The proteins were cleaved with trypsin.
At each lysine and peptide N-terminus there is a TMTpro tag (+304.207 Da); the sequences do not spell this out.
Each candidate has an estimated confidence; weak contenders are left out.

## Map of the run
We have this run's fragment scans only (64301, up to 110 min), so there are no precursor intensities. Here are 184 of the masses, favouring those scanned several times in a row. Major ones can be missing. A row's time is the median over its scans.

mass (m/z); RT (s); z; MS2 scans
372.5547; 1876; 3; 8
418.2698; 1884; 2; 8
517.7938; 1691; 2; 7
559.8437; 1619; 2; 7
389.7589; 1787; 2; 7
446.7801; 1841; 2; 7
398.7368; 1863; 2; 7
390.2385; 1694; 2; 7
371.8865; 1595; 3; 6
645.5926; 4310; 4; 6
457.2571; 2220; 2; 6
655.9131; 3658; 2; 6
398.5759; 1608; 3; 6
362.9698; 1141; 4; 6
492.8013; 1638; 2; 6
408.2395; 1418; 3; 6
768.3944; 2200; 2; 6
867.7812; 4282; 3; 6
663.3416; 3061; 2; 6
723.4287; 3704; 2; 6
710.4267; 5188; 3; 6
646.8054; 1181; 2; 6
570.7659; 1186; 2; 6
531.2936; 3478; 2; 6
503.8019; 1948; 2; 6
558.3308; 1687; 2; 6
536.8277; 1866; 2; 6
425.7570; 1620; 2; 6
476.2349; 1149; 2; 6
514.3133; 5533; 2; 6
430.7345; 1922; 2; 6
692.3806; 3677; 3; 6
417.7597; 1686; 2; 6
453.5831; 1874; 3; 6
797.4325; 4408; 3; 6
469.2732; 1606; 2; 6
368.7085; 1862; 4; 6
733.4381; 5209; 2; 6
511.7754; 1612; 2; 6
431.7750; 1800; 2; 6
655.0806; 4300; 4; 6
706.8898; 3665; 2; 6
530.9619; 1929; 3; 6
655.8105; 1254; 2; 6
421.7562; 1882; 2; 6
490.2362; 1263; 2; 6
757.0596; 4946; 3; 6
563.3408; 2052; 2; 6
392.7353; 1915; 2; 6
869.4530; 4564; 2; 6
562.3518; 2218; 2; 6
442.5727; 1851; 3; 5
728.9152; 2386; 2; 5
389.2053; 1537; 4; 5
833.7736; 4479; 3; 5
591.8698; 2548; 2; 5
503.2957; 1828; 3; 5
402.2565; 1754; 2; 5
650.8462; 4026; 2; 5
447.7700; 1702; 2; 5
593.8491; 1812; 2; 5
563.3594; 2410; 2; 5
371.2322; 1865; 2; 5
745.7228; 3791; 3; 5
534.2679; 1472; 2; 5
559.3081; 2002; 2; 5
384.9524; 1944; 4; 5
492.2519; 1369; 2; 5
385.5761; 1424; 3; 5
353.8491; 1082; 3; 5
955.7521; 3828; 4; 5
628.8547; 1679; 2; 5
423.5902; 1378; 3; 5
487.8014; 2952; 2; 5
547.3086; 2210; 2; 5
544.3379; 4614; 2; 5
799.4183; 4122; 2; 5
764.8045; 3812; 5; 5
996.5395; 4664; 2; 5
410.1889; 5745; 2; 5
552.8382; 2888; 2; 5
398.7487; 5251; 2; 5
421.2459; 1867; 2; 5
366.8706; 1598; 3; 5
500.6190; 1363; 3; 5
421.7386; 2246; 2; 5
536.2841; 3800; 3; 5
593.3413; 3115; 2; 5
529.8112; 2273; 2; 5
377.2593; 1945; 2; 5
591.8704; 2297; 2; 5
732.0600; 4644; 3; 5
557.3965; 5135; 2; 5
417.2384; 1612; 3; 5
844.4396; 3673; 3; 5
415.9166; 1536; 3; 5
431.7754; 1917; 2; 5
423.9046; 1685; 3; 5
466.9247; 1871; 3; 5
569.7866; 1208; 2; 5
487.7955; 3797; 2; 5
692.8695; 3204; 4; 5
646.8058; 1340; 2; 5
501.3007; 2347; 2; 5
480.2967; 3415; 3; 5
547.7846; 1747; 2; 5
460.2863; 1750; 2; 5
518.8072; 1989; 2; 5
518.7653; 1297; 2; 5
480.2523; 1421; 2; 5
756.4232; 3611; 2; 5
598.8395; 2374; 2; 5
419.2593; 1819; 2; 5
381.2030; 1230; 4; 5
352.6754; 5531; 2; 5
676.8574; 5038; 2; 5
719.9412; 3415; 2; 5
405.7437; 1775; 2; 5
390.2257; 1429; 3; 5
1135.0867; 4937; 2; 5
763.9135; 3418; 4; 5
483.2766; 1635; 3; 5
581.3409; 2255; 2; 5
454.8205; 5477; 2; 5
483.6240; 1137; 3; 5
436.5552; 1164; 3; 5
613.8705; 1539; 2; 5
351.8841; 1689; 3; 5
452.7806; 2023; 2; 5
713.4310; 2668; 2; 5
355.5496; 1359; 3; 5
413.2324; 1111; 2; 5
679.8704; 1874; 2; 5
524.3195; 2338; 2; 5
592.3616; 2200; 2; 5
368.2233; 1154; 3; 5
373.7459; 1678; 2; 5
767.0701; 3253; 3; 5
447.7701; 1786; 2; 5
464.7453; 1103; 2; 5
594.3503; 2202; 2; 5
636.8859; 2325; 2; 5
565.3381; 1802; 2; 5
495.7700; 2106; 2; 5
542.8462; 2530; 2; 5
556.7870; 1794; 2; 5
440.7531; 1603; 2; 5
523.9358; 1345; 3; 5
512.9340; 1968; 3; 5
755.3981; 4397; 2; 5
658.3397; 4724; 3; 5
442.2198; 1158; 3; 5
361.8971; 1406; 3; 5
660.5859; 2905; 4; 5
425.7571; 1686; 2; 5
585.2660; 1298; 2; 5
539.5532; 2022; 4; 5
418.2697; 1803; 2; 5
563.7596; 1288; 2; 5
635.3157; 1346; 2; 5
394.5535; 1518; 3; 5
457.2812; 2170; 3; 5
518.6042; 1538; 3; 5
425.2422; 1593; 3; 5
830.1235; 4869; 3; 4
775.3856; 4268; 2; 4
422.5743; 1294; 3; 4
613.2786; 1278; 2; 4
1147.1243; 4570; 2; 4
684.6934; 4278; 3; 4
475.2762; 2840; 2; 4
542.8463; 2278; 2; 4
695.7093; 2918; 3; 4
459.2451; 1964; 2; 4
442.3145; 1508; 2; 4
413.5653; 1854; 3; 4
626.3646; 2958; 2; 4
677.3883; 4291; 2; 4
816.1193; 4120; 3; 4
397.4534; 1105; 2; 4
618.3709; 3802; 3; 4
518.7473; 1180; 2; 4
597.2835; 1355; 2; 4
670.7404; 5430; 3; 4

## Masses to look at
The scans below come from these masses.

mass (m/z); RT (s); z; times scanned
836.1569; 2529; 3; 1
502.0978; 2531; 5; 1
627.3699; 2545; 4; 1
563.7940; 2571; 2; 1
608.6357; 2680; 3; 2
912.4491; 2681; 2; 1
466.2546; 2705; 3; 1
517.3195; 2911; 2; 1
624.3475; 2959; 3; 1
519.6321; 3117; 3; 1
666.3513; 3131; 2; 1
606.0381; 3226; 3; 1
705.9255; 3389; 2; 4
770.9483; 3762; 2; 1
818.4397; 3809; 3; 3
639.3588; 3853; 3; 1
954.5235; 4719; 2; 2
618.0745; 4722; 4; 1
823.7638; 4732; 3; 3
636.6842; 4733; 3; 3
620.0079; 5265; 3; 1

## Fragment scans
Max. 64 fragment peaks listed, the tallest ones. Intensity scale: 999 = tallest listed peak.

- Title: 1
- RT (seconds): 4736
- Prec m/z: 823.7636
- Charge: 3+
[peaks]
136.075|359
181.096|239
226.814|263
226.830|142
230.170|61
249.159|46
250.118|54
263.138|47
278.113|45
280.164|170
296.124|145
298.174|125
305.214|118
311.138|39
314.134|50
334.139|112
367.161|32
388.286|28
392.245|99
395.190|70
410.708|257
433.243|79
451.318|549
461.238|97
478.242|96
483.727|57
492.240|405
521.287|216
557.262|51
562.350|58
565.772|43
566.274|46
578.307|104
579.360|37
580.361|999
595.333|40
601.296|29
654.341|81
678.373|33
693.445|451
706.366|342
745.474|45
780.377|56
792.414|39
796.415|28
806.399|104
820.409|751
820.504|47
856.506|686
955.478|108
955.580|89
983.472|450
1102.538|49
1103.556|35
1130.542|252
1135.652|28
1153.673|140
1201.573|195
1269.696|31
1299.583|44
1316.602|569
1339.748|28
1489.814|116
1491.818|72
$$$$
Marked peaks: 451.318 -> y1 +K, 580.361 -> y2 +E, 693.445 -> y3 +I, 856.506 -> y4 +Y, 955.580 -> y5 +V, 1153.673 -> y7 +PT, 1339.748 -> y9 +AD, 392.245 -> b1 +S, 521.287 -> b2 +E, 578.307 -> b3 +G, 706.366 -> b4 +Q, 820.409 -> b5 +N, 983.472 -> b6 +Y, 1130.542 -> b7 +F, 1201.573 -> b8 +A, 1316.602 -> b9 +D, 562.350 -> y2-18, 1299.583 -> b9-17, 678.373 -> a4, 792.414 -> a5, 955.478 -> a6, 1102.538 -> a7, 250.118 -> int. NY-28, 263.138 -> int. VY, 278.113 -> int. NY, 280.164 -> int. PTV-18, 296.124 -> int. DPT-18, 298.174 -> int. PTV, 311.138 -> int. YF, 314.134 -> int. DPT, 334.139 -> int. FAD, 461.238 -> int. PTVY, 136.075 -> Imm-Y, 305.214 -> whole tag
Suggested sequence: SEGQNYFADPTVYIEK
Confidence in the match: secure
Other possibilities: none

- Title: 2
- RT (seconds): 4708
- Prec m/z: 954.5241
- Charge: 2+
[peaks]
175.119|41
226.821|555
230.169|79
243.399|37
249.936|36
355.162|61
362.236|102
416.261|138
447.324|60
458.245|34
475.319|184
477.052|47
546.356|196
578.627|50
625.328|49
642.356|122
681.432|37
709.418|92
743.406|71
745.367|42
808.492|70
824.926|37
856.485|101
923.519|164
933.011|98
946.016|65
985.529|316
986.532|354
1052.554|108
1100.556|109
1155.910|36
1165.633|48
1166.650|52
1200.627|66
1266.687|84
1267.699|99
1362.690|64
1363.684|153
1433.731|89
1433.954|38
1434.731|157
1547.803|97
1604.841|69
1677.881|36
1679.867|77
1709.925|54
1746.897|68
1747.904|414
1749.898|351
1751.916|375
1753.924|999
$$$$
Marked peaks: 175.119 -> y1 +R, 416.261 -> y3 +QI, 642.356 -> y5 +PE, 743.406 -> y6 +T, 856.485 -> y7 +L, 985.529 -> y8 +E, 1100.556 -> y9 +D, 1362.690 -> y11 +YV, 1433.731 -> y12 +A, 362.236 -> b1 +G, 475.319 -> b2 +L, 546.356 -> b3 +A, 709.418 -> b4 +Y, 808.492 -> b5 +V, 923.519 -> b6 +D, 1052.554 -> b7 +E, 1165.633 -> b8 +L, 1266.687 -> b9 +T, 625.328 -> y5-17, 447.324 -> a2, 946.016 -> p-17^2, 355.162 -> int. PEQ, 986.532 -> y8 M+1, 1267.699 -> b9 M+1
Suggested sequence: GLAYVDELTPEQIR
Confidence in the match: secure
Other possibilities: none

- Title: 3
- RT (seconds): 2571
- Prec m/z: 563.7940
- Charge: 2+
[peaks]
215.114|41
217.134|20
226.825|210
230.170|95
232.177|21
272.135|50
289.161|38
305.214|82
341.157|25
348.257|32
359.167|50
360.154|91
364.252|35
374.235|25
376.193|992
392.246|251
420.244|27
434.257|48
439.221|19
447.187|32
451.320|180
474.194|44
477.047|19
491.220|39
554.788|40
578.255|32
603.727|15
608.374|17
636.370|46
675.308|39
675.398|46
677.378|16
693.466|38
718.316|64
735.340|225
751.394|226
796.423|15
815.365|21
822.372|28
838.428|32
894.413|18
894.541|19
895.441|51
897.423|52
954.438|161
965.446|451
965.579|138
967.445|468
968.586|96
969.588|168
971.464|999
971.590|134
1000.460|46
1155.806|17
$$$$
Marked peaks: 289.161 -> y3 +GGR, 376.193 -> y4 +S, 491.220 -> y5 +D, 735.340 -> y7 +PF, 392.246 -> b1 +S, 636.370 -> b3 +PF, 751.394 -> b4 +D, 838.428 -> b5 +S, 895.441 -> b6 +G, 215.114 -> y2-17, 272.135 -> y3-17, 359.167 -> y4-17, 474.194 -> y5-17, 718.316 -> y7-17, 364.252 -> a1, 608.374 -> a3, 554.788 -> p-18^2, 360.154 -> int. PFD, 447.187 -> int. PFDS, 305.214 -> whole tag
Suggested sequence: SPFDSGGR
Confidence in the match: secure
Other possibilities: none

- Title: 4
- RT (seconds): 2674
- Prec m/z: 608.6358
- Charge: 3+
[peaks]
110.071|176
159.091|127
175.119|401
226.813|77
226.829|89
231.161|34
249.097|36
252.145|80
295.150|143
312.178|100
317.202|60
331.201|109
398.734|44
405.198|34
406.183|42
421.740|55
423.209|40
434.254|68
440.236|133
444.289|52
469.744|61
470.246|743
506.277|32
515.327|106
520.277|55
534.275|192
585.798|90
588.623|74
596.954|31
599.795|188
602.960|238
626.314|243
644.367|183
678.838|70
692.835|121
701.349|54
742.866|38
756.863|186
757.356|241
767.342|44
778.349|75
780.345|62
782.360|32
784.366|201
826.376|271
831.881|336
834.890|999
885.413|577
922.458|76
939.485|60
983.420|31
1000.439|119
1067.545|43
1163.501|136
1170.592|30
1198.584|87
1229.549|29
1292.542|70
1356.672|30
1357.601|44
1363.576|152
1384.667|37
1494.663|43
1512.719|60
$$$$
Marked peaks: 175.119 -> y1 +R, 312.178 -> y2 +H, 440.236 -> y3 +Q, 626.314 -> y4 +W, 757.356 -> y5 +M, 885.413 -> y6 +Q, 1000.439 -> y7 +D, 1163.501 -> y8 +Y, 1292.542 -> y9 +E, 1363.576 -> y10 +A, 231.161 -> b1^2 +R, 331.201 -> b3^2 +AE, 939.485 -> b5 +YD, 470.246 -> b5^2, 1067.545 -> b6 +Q, 534.275 -> b6^2, 1198.584 -> b7 +M, 599.795 -> b7^2, 1384.667 -> b8 +W, 692.835 -> b8^2, 1512.719 -> b9 +Q, 756.863 -> b9^2, 295.150 -> y2-17, 423.209 -> y3-17, 983.420 -> y7-17, 515.327 -> b2-17, 644.367 -> b3-17, 922.458 -> b5-17, 1170.592 -> a7, 1356.672 -> a8, 602.960 -> p-17^3, 110.071 -> Imm-H, 159.091 -> Imm-W
Suggested sequence: RAEYDQMWQHR
Confidence in the match: secure
Other possibilities: none

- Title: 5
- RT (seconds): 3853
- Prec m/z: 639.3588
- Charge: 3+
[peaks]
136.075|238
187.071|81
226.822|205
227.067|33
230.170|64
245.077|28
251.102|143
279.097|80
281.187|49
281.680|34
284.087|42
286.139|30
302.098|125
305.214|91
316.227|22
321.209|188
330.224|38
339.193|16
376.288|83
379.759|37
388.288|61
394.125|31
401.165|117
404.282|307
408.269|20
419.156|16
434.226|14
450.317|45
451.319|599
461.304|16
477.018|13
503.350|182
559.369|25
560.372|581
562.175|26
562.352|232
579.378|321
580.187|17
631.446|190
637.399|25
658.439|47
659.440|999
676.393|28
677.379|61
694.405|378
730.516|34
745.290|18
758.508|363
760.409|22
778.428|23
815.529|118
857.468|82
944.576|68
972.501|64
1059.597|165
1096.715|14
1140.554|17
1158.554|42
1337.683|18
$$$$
Marked peaks: 451.319 -> y1 +K, 579.378 -> y2 +Q, 694.405 -> y3 +D, 857.468 -> y4 +Y, 972.501 -> y5 +D, 1158.554 -> y7 +GE, 404.282 -> b1 +V, 503.350 -> b2 +V, 560.372 -> b3 +G, 659.440 -> b4 +V, 758.508 -> b5 +V, 815.529 -> b6 +G, 944.576 -> b7 +E, 1059.597 -> b8 +D, 1337.683 -> b10 +YD, 562.352 -> y2-17, 281.680 -> y2-17^2, 676.393 -> y3-18, 677.379 -> y3-17, 339.193 -> y3-17^2, 1140.554 -> y7-18, 376.288 -> a1, 631.446 -> a4, 730.516 -> a5, 187.071 -> int. GE, 227.067 -> int. ED-18, 245.077 -> int. ED, 251.102 -> int. DY-28, 279.097 -> int. DY, 284.087 -> int. GED-18, 286.139 -> int. VGE, 302.098 -> int. GED, 394.125 -> int. DYD, 401.165 -> int. VGED, 136.075 -> Imm-Y, 305.214 -> whole tag
Suggested sequence: VVGVVGEDYDQK
Confidence in the match: secure
Other possibilities: none

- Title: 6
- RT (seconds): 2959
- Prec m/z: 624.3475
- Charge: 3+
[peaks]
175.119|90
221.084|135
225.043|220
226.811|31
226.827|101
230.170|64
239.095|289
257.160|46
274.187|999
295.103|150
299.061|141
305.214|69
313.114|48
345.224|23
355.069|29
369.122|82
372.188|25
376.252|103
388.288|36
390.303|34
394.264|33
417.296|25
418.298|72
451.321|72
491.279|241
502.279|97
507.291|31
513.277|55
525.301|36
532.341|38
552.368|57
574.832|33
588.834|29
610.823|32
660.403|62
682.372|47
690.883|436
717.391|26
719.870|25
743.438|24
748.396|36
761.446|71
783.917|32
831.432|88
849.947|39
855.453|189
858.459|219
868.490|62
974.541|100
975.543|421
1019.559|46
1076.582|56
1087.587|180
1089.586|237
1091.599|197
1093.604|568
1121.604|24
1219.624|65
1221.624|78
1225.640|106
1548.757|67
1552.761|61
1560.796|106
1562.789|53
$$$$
Marked peaks: 451.321 -> y1 +K, 552.368 -> y2 +T, 868.490 -> y5 +NMA, 690.883 -> y9^2, 748.396 -> y10^2 +N(deam), 376.252 -> b1 +A, 491.279 -> b2 +N(deam), 502.279 -> b6^2, 682.372 -> y9-17^2, 305.214 -> whole tag
Suggested sequence: AN(deam)QRLDNMATK
Confidence in the match: secure
Other possibilities: none

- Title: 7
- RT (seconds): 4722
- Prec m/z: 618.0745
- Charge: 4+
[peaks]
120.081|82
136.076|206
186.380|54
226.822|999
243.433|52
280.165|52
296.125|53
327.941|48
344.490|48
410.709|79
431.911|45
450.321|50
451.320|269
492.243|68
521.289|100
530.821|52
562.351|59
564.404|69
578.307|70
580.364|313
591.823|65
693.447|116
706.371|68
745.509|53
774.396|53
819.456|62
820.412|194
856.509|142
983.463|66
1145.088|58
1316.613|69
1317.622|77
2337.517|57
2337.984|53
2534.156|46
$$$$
Same neutral mass as scan 1, at another charge and at about the same time. Recurring here: scan 1's b4, b5, b6, b9, y1, y2, y3 and y4.
Marked peaks: 451.320 -> y1 +K, 580.364 -> y2 +E, 693.447 -> y3 +I, 856.509 -> y4 +Y, 521.289 -> b2 +SE, 578.307 -> b3 +G, 706.371 -> b4 +Q, 820.412 -> b5 +N, 983.463 -> b6 +Y, 1316.613 -> b9 +FAD, 562.351 -> y2-18, 120.081 -> Imm-F, 136.076 -> Imm-Y, 1317.622 -> b9 M+1
Suggested sequence: SEGQNYFADPTVYIEK
Confidence in the match: secure
Other possibilities: none

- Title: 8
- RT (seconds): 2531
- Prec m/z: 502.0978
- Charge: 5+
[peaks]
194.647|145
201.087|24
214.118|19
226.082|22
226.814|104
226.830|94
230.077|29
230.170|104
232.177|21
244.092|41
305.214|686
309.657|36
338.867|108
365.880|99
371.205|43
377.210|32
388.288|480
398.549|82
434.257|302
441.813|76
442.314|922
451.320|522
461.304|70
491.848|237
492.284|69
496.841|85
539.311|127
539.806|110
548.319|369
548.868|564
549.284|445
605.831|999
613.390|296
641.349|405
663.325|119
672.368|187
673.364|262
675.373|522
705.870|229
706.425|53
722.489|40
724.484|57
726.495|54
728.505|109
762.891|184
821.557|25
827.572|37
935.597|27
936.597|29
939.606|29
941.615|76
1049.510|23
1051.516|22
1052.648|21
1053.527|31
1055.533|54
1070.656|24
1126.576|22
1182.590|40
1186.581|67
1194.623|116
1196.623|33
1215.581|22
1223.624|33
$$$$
Marked peaks: 451.320 -> y1 +K, 442.314 -> y2^2 +K, 491.848 -> y3^2 +V, 548.868 -> y4^2 +N, 613.390 -> y5^2 +E, 706.425 -> y7^2 +DA, 434.257 -> b1 +E, 549.284 -> b2 +D, 663.325 -> b3 +N, 548.319 -> b4^2 +K, 605.831 -> b5^2 +D, 641.349 -> b6^2 +A, 705.870 -> b7^2 +E, 762.891 -> b8^2 +N, 539.311 -> b4-18^2, 539.806 -> b4-17^2, 201.087 -> int. AE, 214.118 -> int. NV, 226.082 -> int. EN-18, 230.077 -> int. DN, 244.092 -> int. EN, 305.214 -> whole tag
Suggested sequence: EDNKDAENVKK
Confidence in the match: secure
Other possibilities: none

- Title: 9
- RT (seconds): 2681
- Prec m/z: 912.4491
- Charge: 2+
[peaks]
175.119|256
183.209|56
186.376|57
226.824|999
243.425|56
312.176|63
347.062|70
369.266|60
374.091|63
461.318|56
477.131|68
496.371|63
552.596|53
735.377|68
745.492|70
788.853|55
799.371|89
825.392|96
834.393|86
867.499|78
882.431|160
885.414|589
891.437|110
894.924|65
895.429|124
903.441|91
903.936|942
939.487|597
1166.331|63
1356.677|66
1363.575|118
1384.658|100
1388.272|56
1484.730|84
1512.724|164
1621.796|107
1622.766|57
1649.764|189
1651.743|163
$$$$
The same neutral mass as scan 4, in a different charge state and at about the same time. Shared peaks include scan 4's b5, b8, b9, y1, y2, y6 and y10.
Marked peaks: 175.119 -> y1 +R, 312.176 -> y2 +H, 885.414 -> y6, 1363.575 -> y10, 461.318 -> b1 +R, 939.487 -> b5, 1384.658 -> b8 +QMW, 1512.724 -> b9 +Q, 1649.764 -> b10 +H, 825.392 -> b10^2, 1484.730 -> a9, 903.441 -> p-18^2, 903.936 -> p-17^2
Suggested sequence: RAEYDQMWQHR
Confidence in the match: probable
Other possibilities: none

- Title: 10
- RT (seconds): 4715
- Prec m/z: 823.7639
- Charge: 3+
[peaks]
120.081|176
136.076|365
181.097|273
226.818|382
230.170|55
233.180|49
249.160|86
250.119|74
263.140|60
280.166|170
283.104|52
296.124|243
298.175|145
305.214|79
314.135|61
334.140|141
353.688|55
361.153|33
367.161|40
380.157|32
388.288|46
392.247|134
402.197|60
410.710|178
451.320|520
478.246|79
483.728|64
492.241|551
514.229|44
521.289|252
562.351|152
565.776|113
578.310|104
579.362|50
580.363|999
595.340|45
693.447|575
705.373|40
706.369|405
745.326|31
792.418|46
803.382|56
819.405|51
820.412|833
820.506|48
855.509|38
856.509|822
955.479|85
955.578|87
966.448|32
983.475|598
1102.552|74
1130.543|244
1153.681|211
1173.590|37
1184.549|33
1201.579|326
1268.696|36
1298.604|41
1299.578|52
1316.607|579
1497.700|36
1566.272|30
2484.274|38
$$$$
Same precursor as scan 1 and at about the same time. The peaks in common include that scan's b8, b9, y1, y2, y3, y4, y5 and y7.
Marked peaks: 451.320 -> y1 +K, 580.363 -> y2 +E, 693.447 -> y3 +I, 856.509 -> y4 +Y, 955.578 -> y5 +V, 1153.681 -> y7 +PT, 1268.696 -> y8 +D, 392.247 -> b1 +S, 521.289 -> b2 +E, 578.310 -> b3 +G, 706.369 -> b4 +Q, 820.412 -> b5 +N, 983.475 -> b6 +Y, 1130.543 -> b7 +F, 1201.579 -> b8 +A, 1316.607 -> b9 +D, 562.351 -> y2-18, 803.382 -> b5-17, 966.448 -> b6-17, 1184.549 -> b8-17, 1298.604 -> b9-18, 1299.578 -> b9-17, 792.418 -> a5, 955.479 -> a6, 1102.552 -> a7, 1173.590 -> a8, 263.140 -> int. VY, 280.166 -> int. PTV-18, 296.124 -> int. DPT-18, 298.175 -> int. PTV, 314.135 -> int. DPT, 334.140 -> int. FAD, 120.081 -> Imm-F, 136.076 -> Imm-Y, 305.214 -> whole tag
Suggested sequence: SEGQNYFADPTVYIEK
Confidence in the match: secure
Other possibilities: none

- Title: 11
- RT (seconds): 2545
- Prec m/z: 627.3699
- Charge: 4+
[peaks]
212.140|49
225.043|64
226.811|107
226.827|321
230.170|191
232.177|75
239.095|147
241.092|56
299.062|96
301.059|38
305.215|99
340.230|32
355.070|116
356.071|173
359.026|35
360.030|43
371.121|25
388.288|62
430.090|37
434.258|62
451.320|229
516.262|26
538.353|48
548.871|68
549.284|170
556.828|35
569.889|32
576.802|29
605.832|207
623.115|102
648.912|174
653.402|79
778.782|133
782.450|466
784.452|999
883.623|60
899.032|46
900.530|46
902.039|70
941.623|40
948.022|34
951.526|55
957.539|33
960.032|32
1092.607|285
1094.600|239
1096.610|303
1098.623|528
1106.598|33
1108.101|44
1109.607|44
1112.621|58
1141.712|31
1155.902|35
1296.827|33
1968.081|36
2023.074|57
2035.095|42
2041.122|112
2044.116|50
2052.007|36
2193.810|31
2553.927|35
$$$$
The same neutral mass as scan 8, in a different charge state and at about the same time. Recurring here: that scan's b1, b2, b5^2, y1 and y4^2.
Marked peaks: 451.320 -> y1 +K, 883.623 -> y2 +K, 548.871 -> y4^2 +NV, 1296.827 -> y6 +AE, 648.912 -> y6^2, 653.402 -> y9^3 +NKD, 434.258 -> b1 +E, 549.284 -> b2 +D, 605.832 -> b5^2 +NKD, 623.115 -> p-17^4, 305.215 -> whole tag
Suggested sequence: EDNKDAENVKK
Confidence in the match: secure
Other possibilities: none

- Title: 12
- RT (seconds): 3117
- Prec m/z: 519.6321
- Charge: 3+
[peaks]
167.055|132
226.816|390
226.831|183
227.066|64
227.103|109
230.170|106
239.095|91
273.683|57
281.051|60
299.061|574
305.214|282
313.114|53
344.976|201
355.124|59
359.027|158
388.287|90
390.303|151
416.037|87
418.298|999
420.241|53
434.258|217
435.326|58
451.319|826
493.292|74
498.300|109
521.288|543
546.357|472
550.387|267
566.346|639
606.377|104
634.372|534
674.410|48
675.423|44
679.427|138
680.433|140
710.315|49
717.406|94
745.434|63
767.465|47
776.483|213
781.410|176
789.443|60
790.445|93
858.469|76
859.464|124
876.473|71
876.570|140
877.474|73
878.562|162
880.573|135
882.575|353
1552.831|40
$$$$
Marked peaks: 451.319 -> y1 +K, 550.387 -> y2 +V, 679.427 -> y3 +E, 776.483 -> y4 +P, 521.288 -> b2 +SE, 634.372 -> b3 +I, 781.410 -> b4 +M(ox), 717.406 -> b4-64, 493.292 -> a2, 606.377 -> a3, 498.300 -> p-64^3, 305.214 -> whole tag
Suggested sequence: SEIM(ox)PEVK
Confidence in the match: secure
Other possibilities: none

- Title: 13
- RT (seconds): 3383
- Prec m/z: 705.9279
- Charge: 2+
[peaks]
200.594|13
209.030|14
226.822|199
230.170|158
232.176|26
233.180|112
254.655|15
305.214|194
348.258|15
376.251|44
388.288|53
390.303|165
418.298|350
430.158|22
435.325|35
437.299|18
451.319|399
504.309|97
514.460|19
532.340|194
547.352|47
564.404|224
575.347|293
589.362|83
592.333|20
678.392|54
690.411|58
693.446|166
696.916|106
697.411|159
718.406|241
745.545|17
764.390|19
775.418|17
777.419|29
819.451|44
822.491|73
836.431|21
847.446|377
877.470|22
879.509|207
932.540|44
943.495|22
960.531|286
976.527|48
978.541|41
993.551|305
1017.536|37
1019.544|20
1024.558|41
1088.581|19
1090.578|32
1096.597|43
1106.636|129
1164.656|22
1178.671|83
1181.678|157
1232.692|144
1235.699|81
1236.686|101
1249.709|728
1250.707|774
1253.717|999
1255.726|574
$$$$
Marked peaks: 451.319 -> y1 +K, 564.404 -> y2 +L, 693.446 -> y3 +E, 822.491 -> y4 +E, 879.509 -> y5 +G, 993.551 -> y6 +N, 418.298 -> b1 +L, 532.340 -> b2 +N, 589.362 -> b3 +G, 718.406 -> b4 +E, 847.446 -> b5 +E, 960.531 -> b6 +L, 976.527 -> y6-17, 390.303 -> a1, 690.411 -> a4, 819.451 -> a5, 932.540 -> a6, 696.916 -> p-18^2, 697.411 -> p-17^2, 430.158 -> int. NGEE, 305.214 -> whole tag
Suggested sequence: LNGEELK
Confidence in the match: probable
Other possibilities: none

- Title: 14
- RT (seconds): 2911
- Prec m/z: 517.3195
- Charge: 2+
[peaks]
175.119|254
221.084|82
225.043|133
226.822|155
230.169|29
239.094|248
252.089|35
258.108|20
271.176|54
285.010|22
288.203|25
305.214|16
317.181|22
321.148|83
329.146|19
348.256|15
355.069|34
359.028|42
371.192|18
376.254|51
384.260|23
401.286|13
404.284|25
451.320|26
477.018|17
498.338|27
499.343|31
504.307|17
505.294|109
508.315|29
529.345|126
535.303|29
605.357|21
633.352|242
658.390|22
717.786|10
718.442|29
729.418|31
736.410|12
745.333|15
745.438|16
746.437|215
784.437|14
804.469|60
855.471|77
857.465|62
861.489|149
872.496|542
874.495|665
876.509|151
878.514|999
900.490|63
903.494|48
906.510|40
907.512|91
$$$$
Marked peaks: 175.119 -> y1 +R, 288.203 -> y2 +I, 401.286 -> y3 +I, 658.390 -> y6 +AGE, 376.254 -> b1 +A, 504.307 -> b3 +AG, 633.352 -> b4 +E, 746.437 -> b5 +I, 271.176 -> y2-17, 384.260 -> y3-17, 348.256 -> a1, 605.357 -> a4, 718.442 -> a5, 508.315 -> p-18^2, 305.214 -> whole tag
Suggested sequence: AAGEIIR
Confidence in the match: uncertain
Other possibilities: none

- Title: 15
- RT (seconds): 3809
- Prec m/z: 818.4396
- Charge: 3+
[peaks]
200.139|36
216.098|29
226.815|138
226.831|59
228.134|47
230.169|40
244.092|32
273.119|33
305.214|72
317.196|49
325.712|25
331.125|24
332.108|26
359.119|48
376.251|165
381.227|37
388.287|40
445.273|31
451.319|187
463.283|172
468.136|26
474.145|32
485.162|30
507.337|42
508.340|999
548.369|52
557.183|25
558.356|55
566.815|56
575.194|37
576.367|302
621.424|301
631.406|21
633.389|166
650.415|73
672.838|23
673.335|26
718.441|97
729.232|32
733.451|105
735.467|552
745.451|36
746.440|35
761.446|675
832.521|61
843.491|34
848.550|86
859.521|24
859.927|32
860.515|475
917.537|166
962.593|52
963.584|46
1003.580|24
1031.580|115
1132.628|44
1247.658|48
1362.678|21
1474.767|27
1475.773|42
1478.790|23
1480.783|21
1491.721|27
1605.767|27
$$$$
Marked peaks: 451.319 -> y1 +K, 508.340 -> y2 +G, 621.424 -> y3 +L, 735.467 -> y4 +N, 848.550 -> y5 +I, 962.593 -> y6 +N, 376.251 -> b1 +A, 463.283 -> b2 +S, 576.367 -> b3 +I, 633.389 -> b4 +G, 761.446 -> b5 +Q, 860.515 -> b6 +V, 917.537 -> b7 +G, 1031.580 -> b8 +N, 1132.628 -> b9 +T, 1247.658 -> b10 +D, 1362.678 -> b11 +N(deam), 1491.721 -> b12 +E, 1605.767 -> b13 +N, 718.441 -> y4-17, 445.273 -> b2-18, 558.356 -> b3-18, 843.491 -> b6-17, 548.369 -> a3, 733.451 -> a5, 832.521 -> a6, 1003.580 -> a8, 200.139 -> int. QV-28, 216.098 -> int. NT, 228.134 -> int. QV, 244.092 -> int. EN, 273.119 -> int. GNT, 331.125 -> int. NTD, 332.108 -> int. TDN(deam), 359.119 -> int. N(deam)EN, 474.145 -> int. DN(deam)EN, 305.214 -> whole tag
Suggested sequence: ASIGQVGNTDN(deam)ENINLGK
Confidence in the match: secure
Other possibilities: none

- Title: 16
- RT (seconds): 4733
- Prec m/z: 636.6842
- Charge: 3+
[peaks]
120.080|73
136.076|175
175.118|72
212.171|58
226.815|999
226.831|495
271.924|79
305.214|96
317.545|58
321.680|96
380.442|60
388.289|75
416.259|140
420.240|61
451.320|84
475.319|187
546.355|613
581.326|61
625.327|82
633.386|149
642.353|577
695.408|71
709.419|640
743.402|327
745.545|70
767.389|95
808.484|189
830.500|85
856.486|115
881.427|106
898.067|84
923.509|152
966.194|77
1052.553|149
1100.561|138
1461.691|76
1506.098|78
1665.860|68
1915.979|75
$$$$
Same neutral mass as scan 2, in a different charge state and at about the same time. The peaks in common include scan 2's b6, b7, y1, y3, y5, y6, y7 and y9.
Marked peaks: 175.118 -> y1 +R, 416.259 -> y3 +QI, 642.353 -> y5 +PE, 321.680 -> y5^2, 743.402 -> y6 +T, 856.486 -> y7 +L, 1100.561 -> y9 +DE, 475.319 -> b2 +GL, 546.355 -> b3 +A, 709.419 -> b4 +Y, 808.484 -> b5 +V, 923.509 -> b6 +D, 1052.553 -> b7 +E, 625.327 -> y5-17, 136.076 -> Imm-Y, 305.214 -> whole tag
Suggested sequence: GLAYVDELTPEQIR
Confidence in the match: secure
Other possibilities: none

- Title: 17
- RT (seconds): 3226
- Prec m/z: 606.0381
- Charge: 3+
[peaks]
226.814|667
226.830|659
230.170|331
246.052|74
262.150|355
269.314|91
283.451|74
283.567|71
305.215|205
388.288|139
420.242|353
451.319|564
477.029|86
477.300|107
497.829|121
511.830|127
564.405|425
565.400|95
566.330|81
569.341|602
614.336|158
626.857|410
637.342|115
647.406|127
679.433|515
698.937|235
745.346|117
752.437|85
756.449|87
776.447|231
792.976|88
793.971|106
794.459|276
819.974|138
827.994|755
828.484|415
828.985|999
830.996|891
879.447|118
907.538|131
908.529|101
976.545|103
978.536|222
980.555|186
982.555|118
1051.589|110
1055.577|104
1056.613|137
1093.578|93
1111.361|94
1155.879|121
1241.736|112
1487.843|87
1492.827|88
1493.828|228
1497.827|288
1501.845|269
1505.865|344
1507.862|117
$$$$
Marked peaks: 451.319 -> y1 +K, 564.405 -> y2 +L, 679.433 -> y3 +D, 794.459 -> y4 +N(deam), 907.538 -> y5 +L, 698.937 -> y7^2 +GK, 420.242 -> b1 +D, 511.830 -> b4^2 +GKL, 569.341 -> b5^2 +N(deam), 626.857 -> b6^2 +D, 776.447 -> y4-18, 305.215 -> whole tag
Suggested sequence: DGKLN(deam)DLK
Confidence in the match: secure
Other possibilities: none

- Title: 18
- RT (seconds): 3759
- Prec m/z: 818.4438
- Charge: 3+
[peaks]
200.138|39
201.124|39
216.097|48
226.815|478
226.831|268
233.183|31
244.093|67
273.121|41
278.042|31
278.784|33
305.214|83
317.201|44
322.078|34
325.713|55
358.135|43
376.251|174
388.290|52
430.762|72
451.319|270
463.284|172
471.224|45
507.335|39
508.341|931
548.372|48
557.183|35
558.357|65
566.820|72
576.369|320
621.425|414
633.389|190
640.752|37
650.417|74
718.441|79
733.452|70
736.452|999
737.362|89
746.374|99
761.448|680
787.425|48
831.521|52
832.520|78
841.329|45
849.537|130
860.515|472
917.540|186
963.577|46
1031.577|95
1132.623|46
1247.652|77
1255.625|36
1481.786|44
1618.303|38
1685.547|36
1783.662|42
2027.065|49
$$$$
The same precursor as scan 15. A modification may sit on another residue here, which would move the fragments between the two sites. The peaks in common include scan 15's b6, b7, b8, b9, b10, y1, y2 and y3.
Marked peaks: 451.319 -> y1 +K, 508.341 -> y2 +G, 621.425 -> y3 +L, 736.452 -> y4 +N(deam), 849.537 -> y5 +I, 963.577 -> y6 +N, 376.251 -> b1 +A, 463.284 -> b2 +S, 576.369 -> b3 +I, 633.389 -> b4 +G, 761.448 -> b5 +Q, 860.515 -> b6 +V, 917.540 -> b7 +G, 1031.577 -> b8 +N, 1132.623 -> b9 +T, 1247.652 -> b10 +D, 718.441 -> y4-18, 558.357 -> b3-18, 548.372 -> a3, 733.452 -> a5, 832.520 -> a6, 201.124 -> int. SI, 216.097 -> int. NT, 244.093 -> int. NE, 273.121 -> int. GNT, 358.135 -> int. NEN, 305.214 -> whole tag
Suggested sequence: ASIGQVGNTDNENIN(deam)LGK
Confidence in the match: secure
Other possibilities: none

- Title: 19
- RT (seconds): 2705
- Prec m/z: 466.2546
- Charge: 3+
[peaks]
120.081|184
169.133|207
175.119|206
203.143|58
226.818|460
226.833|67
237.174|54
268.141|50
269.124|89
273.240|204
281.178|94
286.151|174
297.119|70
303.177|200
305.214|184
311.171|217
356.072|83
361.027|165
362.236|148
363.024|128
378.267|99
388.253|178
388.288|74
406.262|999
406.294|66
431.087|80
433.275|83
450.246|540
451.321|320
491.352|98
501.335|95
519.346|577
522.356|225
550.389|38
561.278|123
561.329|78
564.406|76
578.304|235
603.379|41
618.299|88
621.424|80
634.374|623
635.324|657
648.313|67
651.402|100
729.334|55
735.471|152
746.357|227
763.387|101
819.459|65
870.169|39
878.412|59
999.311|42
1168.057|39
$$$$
Marked peaks: 175.119 -> y1 +R, 303.177 -> y2 +Q, 450.246 -> y3 +F, 578.304 -> y4 +Q, 635.324 -> y5 +G, 763.387 -> y6 +Q, 878.412 -> y7 +D, 406.262 -> b1 +T, 519.346 -> b2 +L, 634.374 -> b3 +D, 819.459 -> b5 +QG, 286.151 -> y2-17, 561.278 -> y4-17, 618.299 -> y5-17, 746.357 -> y6-17, 501.335 -> b2-18, 378.267 -> a1, 491.352 -> a2, 120.081 -> Imm-F, 305.214 -> whole tag
Suggested sequence: TLDQGQFQR
Confidence in the match: secure
Other possibilities: none

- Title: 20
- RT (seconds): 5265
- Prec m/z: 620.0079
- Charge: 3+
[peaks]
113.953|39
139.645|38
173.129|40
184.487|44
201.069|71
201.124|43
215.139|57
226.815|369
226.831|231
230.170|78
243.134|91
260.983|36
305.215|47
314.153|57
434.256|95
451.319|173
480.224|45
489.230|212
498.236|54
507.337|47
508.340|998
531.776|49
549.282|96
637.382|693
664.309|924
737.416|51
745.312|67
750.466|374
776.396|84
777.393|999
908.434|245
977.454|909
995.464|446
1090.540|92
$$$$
Marked peaks: 451.319 -> y1 +K, 508.340 -> y2 +G, 637.382 -> y3 +E, 750.466 -> y4 +L, 434.256 -> b1 +E, 549.282 -> b2 +D, 664.309 -> b3 +D, 777.393 -> b4 +L, 908.434 -> b5 +M, 995.464 -> b6 +S, 977.454 -> b6-18, 1090.540 -> b7-18, 173.129 -> int. SI-28, 201.124 -> int. SI, 215.139 -> int. LE-28, 243.134 -> int. LE, 305.215 -> whole tag
Suggested sequence: EDDLMSILEGK
Confidence in the match: secure
Other possibilities: none

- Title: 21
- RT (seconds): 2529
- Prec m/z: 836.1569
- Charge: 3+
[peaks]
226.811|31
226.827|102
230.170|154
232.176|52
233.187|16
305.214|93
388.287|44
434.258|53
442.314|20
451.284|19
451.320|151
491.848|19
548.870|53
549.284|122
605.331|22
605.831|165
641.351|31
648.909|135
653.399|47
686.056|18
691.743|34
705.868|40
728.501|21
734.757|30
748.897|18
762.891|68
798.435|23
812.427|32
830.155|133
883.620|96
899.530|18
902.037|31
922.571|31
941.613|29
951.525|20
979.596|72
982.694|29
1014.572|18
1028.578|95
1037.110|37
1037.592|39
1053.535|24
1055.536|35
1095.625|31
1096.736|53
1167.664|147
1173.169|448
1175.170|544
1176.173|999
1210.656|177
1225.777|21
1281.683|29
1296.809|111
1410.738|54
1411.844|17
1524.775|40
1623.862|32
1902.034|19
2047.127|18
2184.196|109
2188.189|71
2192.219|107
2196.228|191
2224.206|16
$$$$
The same neutral mass as scan 11, in a different charge state and at about the same time. The peaks in common include scan 11's b2, b5^2, y1, y2, y4^2, y6, y6^2 and y9^3.
Marked peaks: 451.320 -> y1 +K, 883.620 -> y2 +K, 442.314 -> y2^2, 982.694 -> y3 +V, 491.848 -> y3^2, 1096.736 -> y4 +N, 548.870 -> y4^2, 1225.777 -> y5 +E, 1296.809 -> y6 +A, 648.909 -> y6^2, 1411.844 -> y7 +D, 922.571 -> y8^2 +K, 979.596 -> y9^2 +N, 653.399 -> y9^3, 1037.110 -> y10^2 +D, 691.743 -> y10^3, 434.258 -> b1 +E, 549.284 -> b2 +D, 1095.625 -> b4 +NK, 1210.656 -> b5 +D, 605.831 -> b5^2, 1281.683 -> b6 +A, 641.351 -> b6^2, 1410.738 -> b7 +E, 705.868 -> b7^2, 1524.775 -> b8 +N, 762.891 -> b8^2, 1623.862 -> b9 +V, 812.427 -> b9^2, 1028.578 -> b10^2 +K, 830.155 -> p-18^3, 305.214 -> whole tag
Suggested sequence: EDNKDAENVKK
Confidence in the match: secure
Other possibilities: none

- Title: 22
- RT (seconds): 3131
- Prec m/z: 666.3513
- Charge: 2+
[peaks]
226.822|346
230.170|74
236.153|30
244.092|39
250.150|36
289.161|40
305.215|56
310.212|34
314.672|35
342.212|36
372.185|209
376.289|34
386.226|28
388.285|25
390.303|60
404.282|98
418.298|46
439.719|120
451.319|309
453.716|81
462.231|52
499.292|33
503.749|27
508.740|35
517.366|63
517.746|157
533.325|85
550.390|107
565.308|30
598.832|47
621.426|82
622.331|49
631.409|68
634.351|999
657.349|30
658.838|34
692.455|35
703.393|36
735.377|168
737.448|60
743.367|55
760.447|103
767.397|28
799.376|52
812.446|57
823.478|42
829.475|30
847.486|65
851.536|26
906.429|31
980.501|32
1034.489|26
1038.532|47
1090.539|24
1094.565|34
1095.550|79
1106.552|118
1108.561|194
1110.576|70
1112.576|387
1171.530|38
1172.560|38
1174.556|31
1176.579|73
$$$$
Marked peaks: 565.308 -> y4, 799.376 -> y6 +SM(ox), 418.298 -> b1 +I, 533.325 -> b2 +D, 767.397 -> b4 +SM(ox), 735.377 -> y6-64, 703.393 -> b4-64, 980.501 -> b6-64, 390.303 -> a1, 634.351 -> p-64^2, 657.349 -> p-18^2, 305.215 -> whole tag
Suggested sequence: IDSM(ox)YNLR
Confidence in the match: probable
Other possibilities: none
Probable second peptide in the scan: GHEDYQIIGTQK (3+, m/z 666.37): 451.319 -> y1, 499.292 -> b2, 737.448 -> y4, 743.367 -> b4, 906.429 -> b5, 1034.489 -> b6

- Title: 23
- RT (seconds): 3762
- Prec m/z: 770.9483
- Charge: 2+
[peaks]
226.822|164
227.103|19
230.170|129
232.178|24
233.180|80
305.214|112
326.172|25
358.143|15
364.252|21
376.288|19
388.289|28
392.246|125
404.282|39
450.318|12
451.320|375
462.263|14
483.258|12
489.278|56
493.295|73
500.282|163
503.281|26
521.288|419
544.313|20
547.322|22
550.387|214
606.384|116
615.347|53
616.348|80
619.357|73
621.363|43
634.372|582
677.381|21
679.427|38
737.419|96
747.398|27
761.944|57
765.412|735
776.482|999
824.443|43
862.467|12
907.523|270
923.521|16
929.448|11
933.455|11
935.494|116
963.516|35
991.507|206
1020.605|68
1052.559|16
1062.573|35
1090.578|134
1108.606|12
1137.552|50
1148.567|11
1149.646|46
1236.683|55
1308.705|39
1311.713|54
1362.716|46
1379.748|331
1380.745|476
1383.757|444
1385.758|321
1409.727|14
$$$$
Against scan 12, this peptide measures about 15.99 Da lighter. Shared peaks include scan 12's b2, b3, y1, y2, y3 and y4. Moved by the same mass: scan 12's b4 to 765.412.
Marked peaks: 451.320 -> y1 +K, 550.387 -> y2 +V, 679.427 -> y3 +E, 776.482 -> y4 +P, 907.523 -> y5 +M, 1020.605 -> y6 +I, 1149.646 -> y7 +E, 392.246 -> b1 +S, 521.288 -> b2 +E, 634.372 -> b3 +I, 765.412 -> b4 +M, 862.467 -> b5 +P, 991.507 -> b6 +E, 1090.578 -> b7 +V, 503.281 -> b2-18, 747.398 -> b4-18, 364.252 -> a1, 493.295 -> a2, 737.419 -> a4, 963.516 -> a6, 761.944 -> p-18^2, 227.103 -> int. PE, 326.172 -> int. PEV, 358.143 -> int. MPE, 305.214 -> whole tag
Suggested sequence: SEIMPEVK
Confidence in the match: secure
Other possibilities: none

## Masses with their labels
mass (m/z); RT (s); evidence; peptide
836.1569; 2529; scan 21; EDNKDAENVKK
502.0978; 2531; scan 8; EDNKDAENVKK
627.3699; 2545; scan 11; EDNKDAENVKK
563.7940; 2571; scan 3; SPFDSGGR
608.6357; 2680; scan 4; RAEYDQMWQHR
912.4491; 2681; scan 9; RAEYDQMWQHR
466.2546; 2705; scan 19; TLDQGQFQR
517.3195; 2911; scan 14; AAGEIIR (uncertain)
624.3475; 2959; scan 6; AN(deam)QRLDNMATK
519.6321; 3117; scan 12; SEIM(ox)PEVK
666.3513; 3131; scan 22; IDSM(ox)YNLR
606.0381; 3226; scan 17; DGKLN(deam)DLK
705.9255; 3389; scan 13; LNGEELK
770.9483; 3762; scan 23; SEIMPEVK
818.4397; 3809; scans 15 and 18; ASIGQVGNTDNENIN(deam)LGK
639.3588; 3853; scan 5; VVGVVGEDYDQK
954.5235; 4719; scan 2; GLAYVDELTPEQIR
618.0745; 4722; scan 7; SEGQNYFADPTVYIEK
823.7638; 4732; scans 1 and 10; SEGQNYFADPTVYIEK
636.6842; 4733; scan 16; GLAYVDELTPEQIR
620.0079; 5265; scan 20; EDDLMSILEGK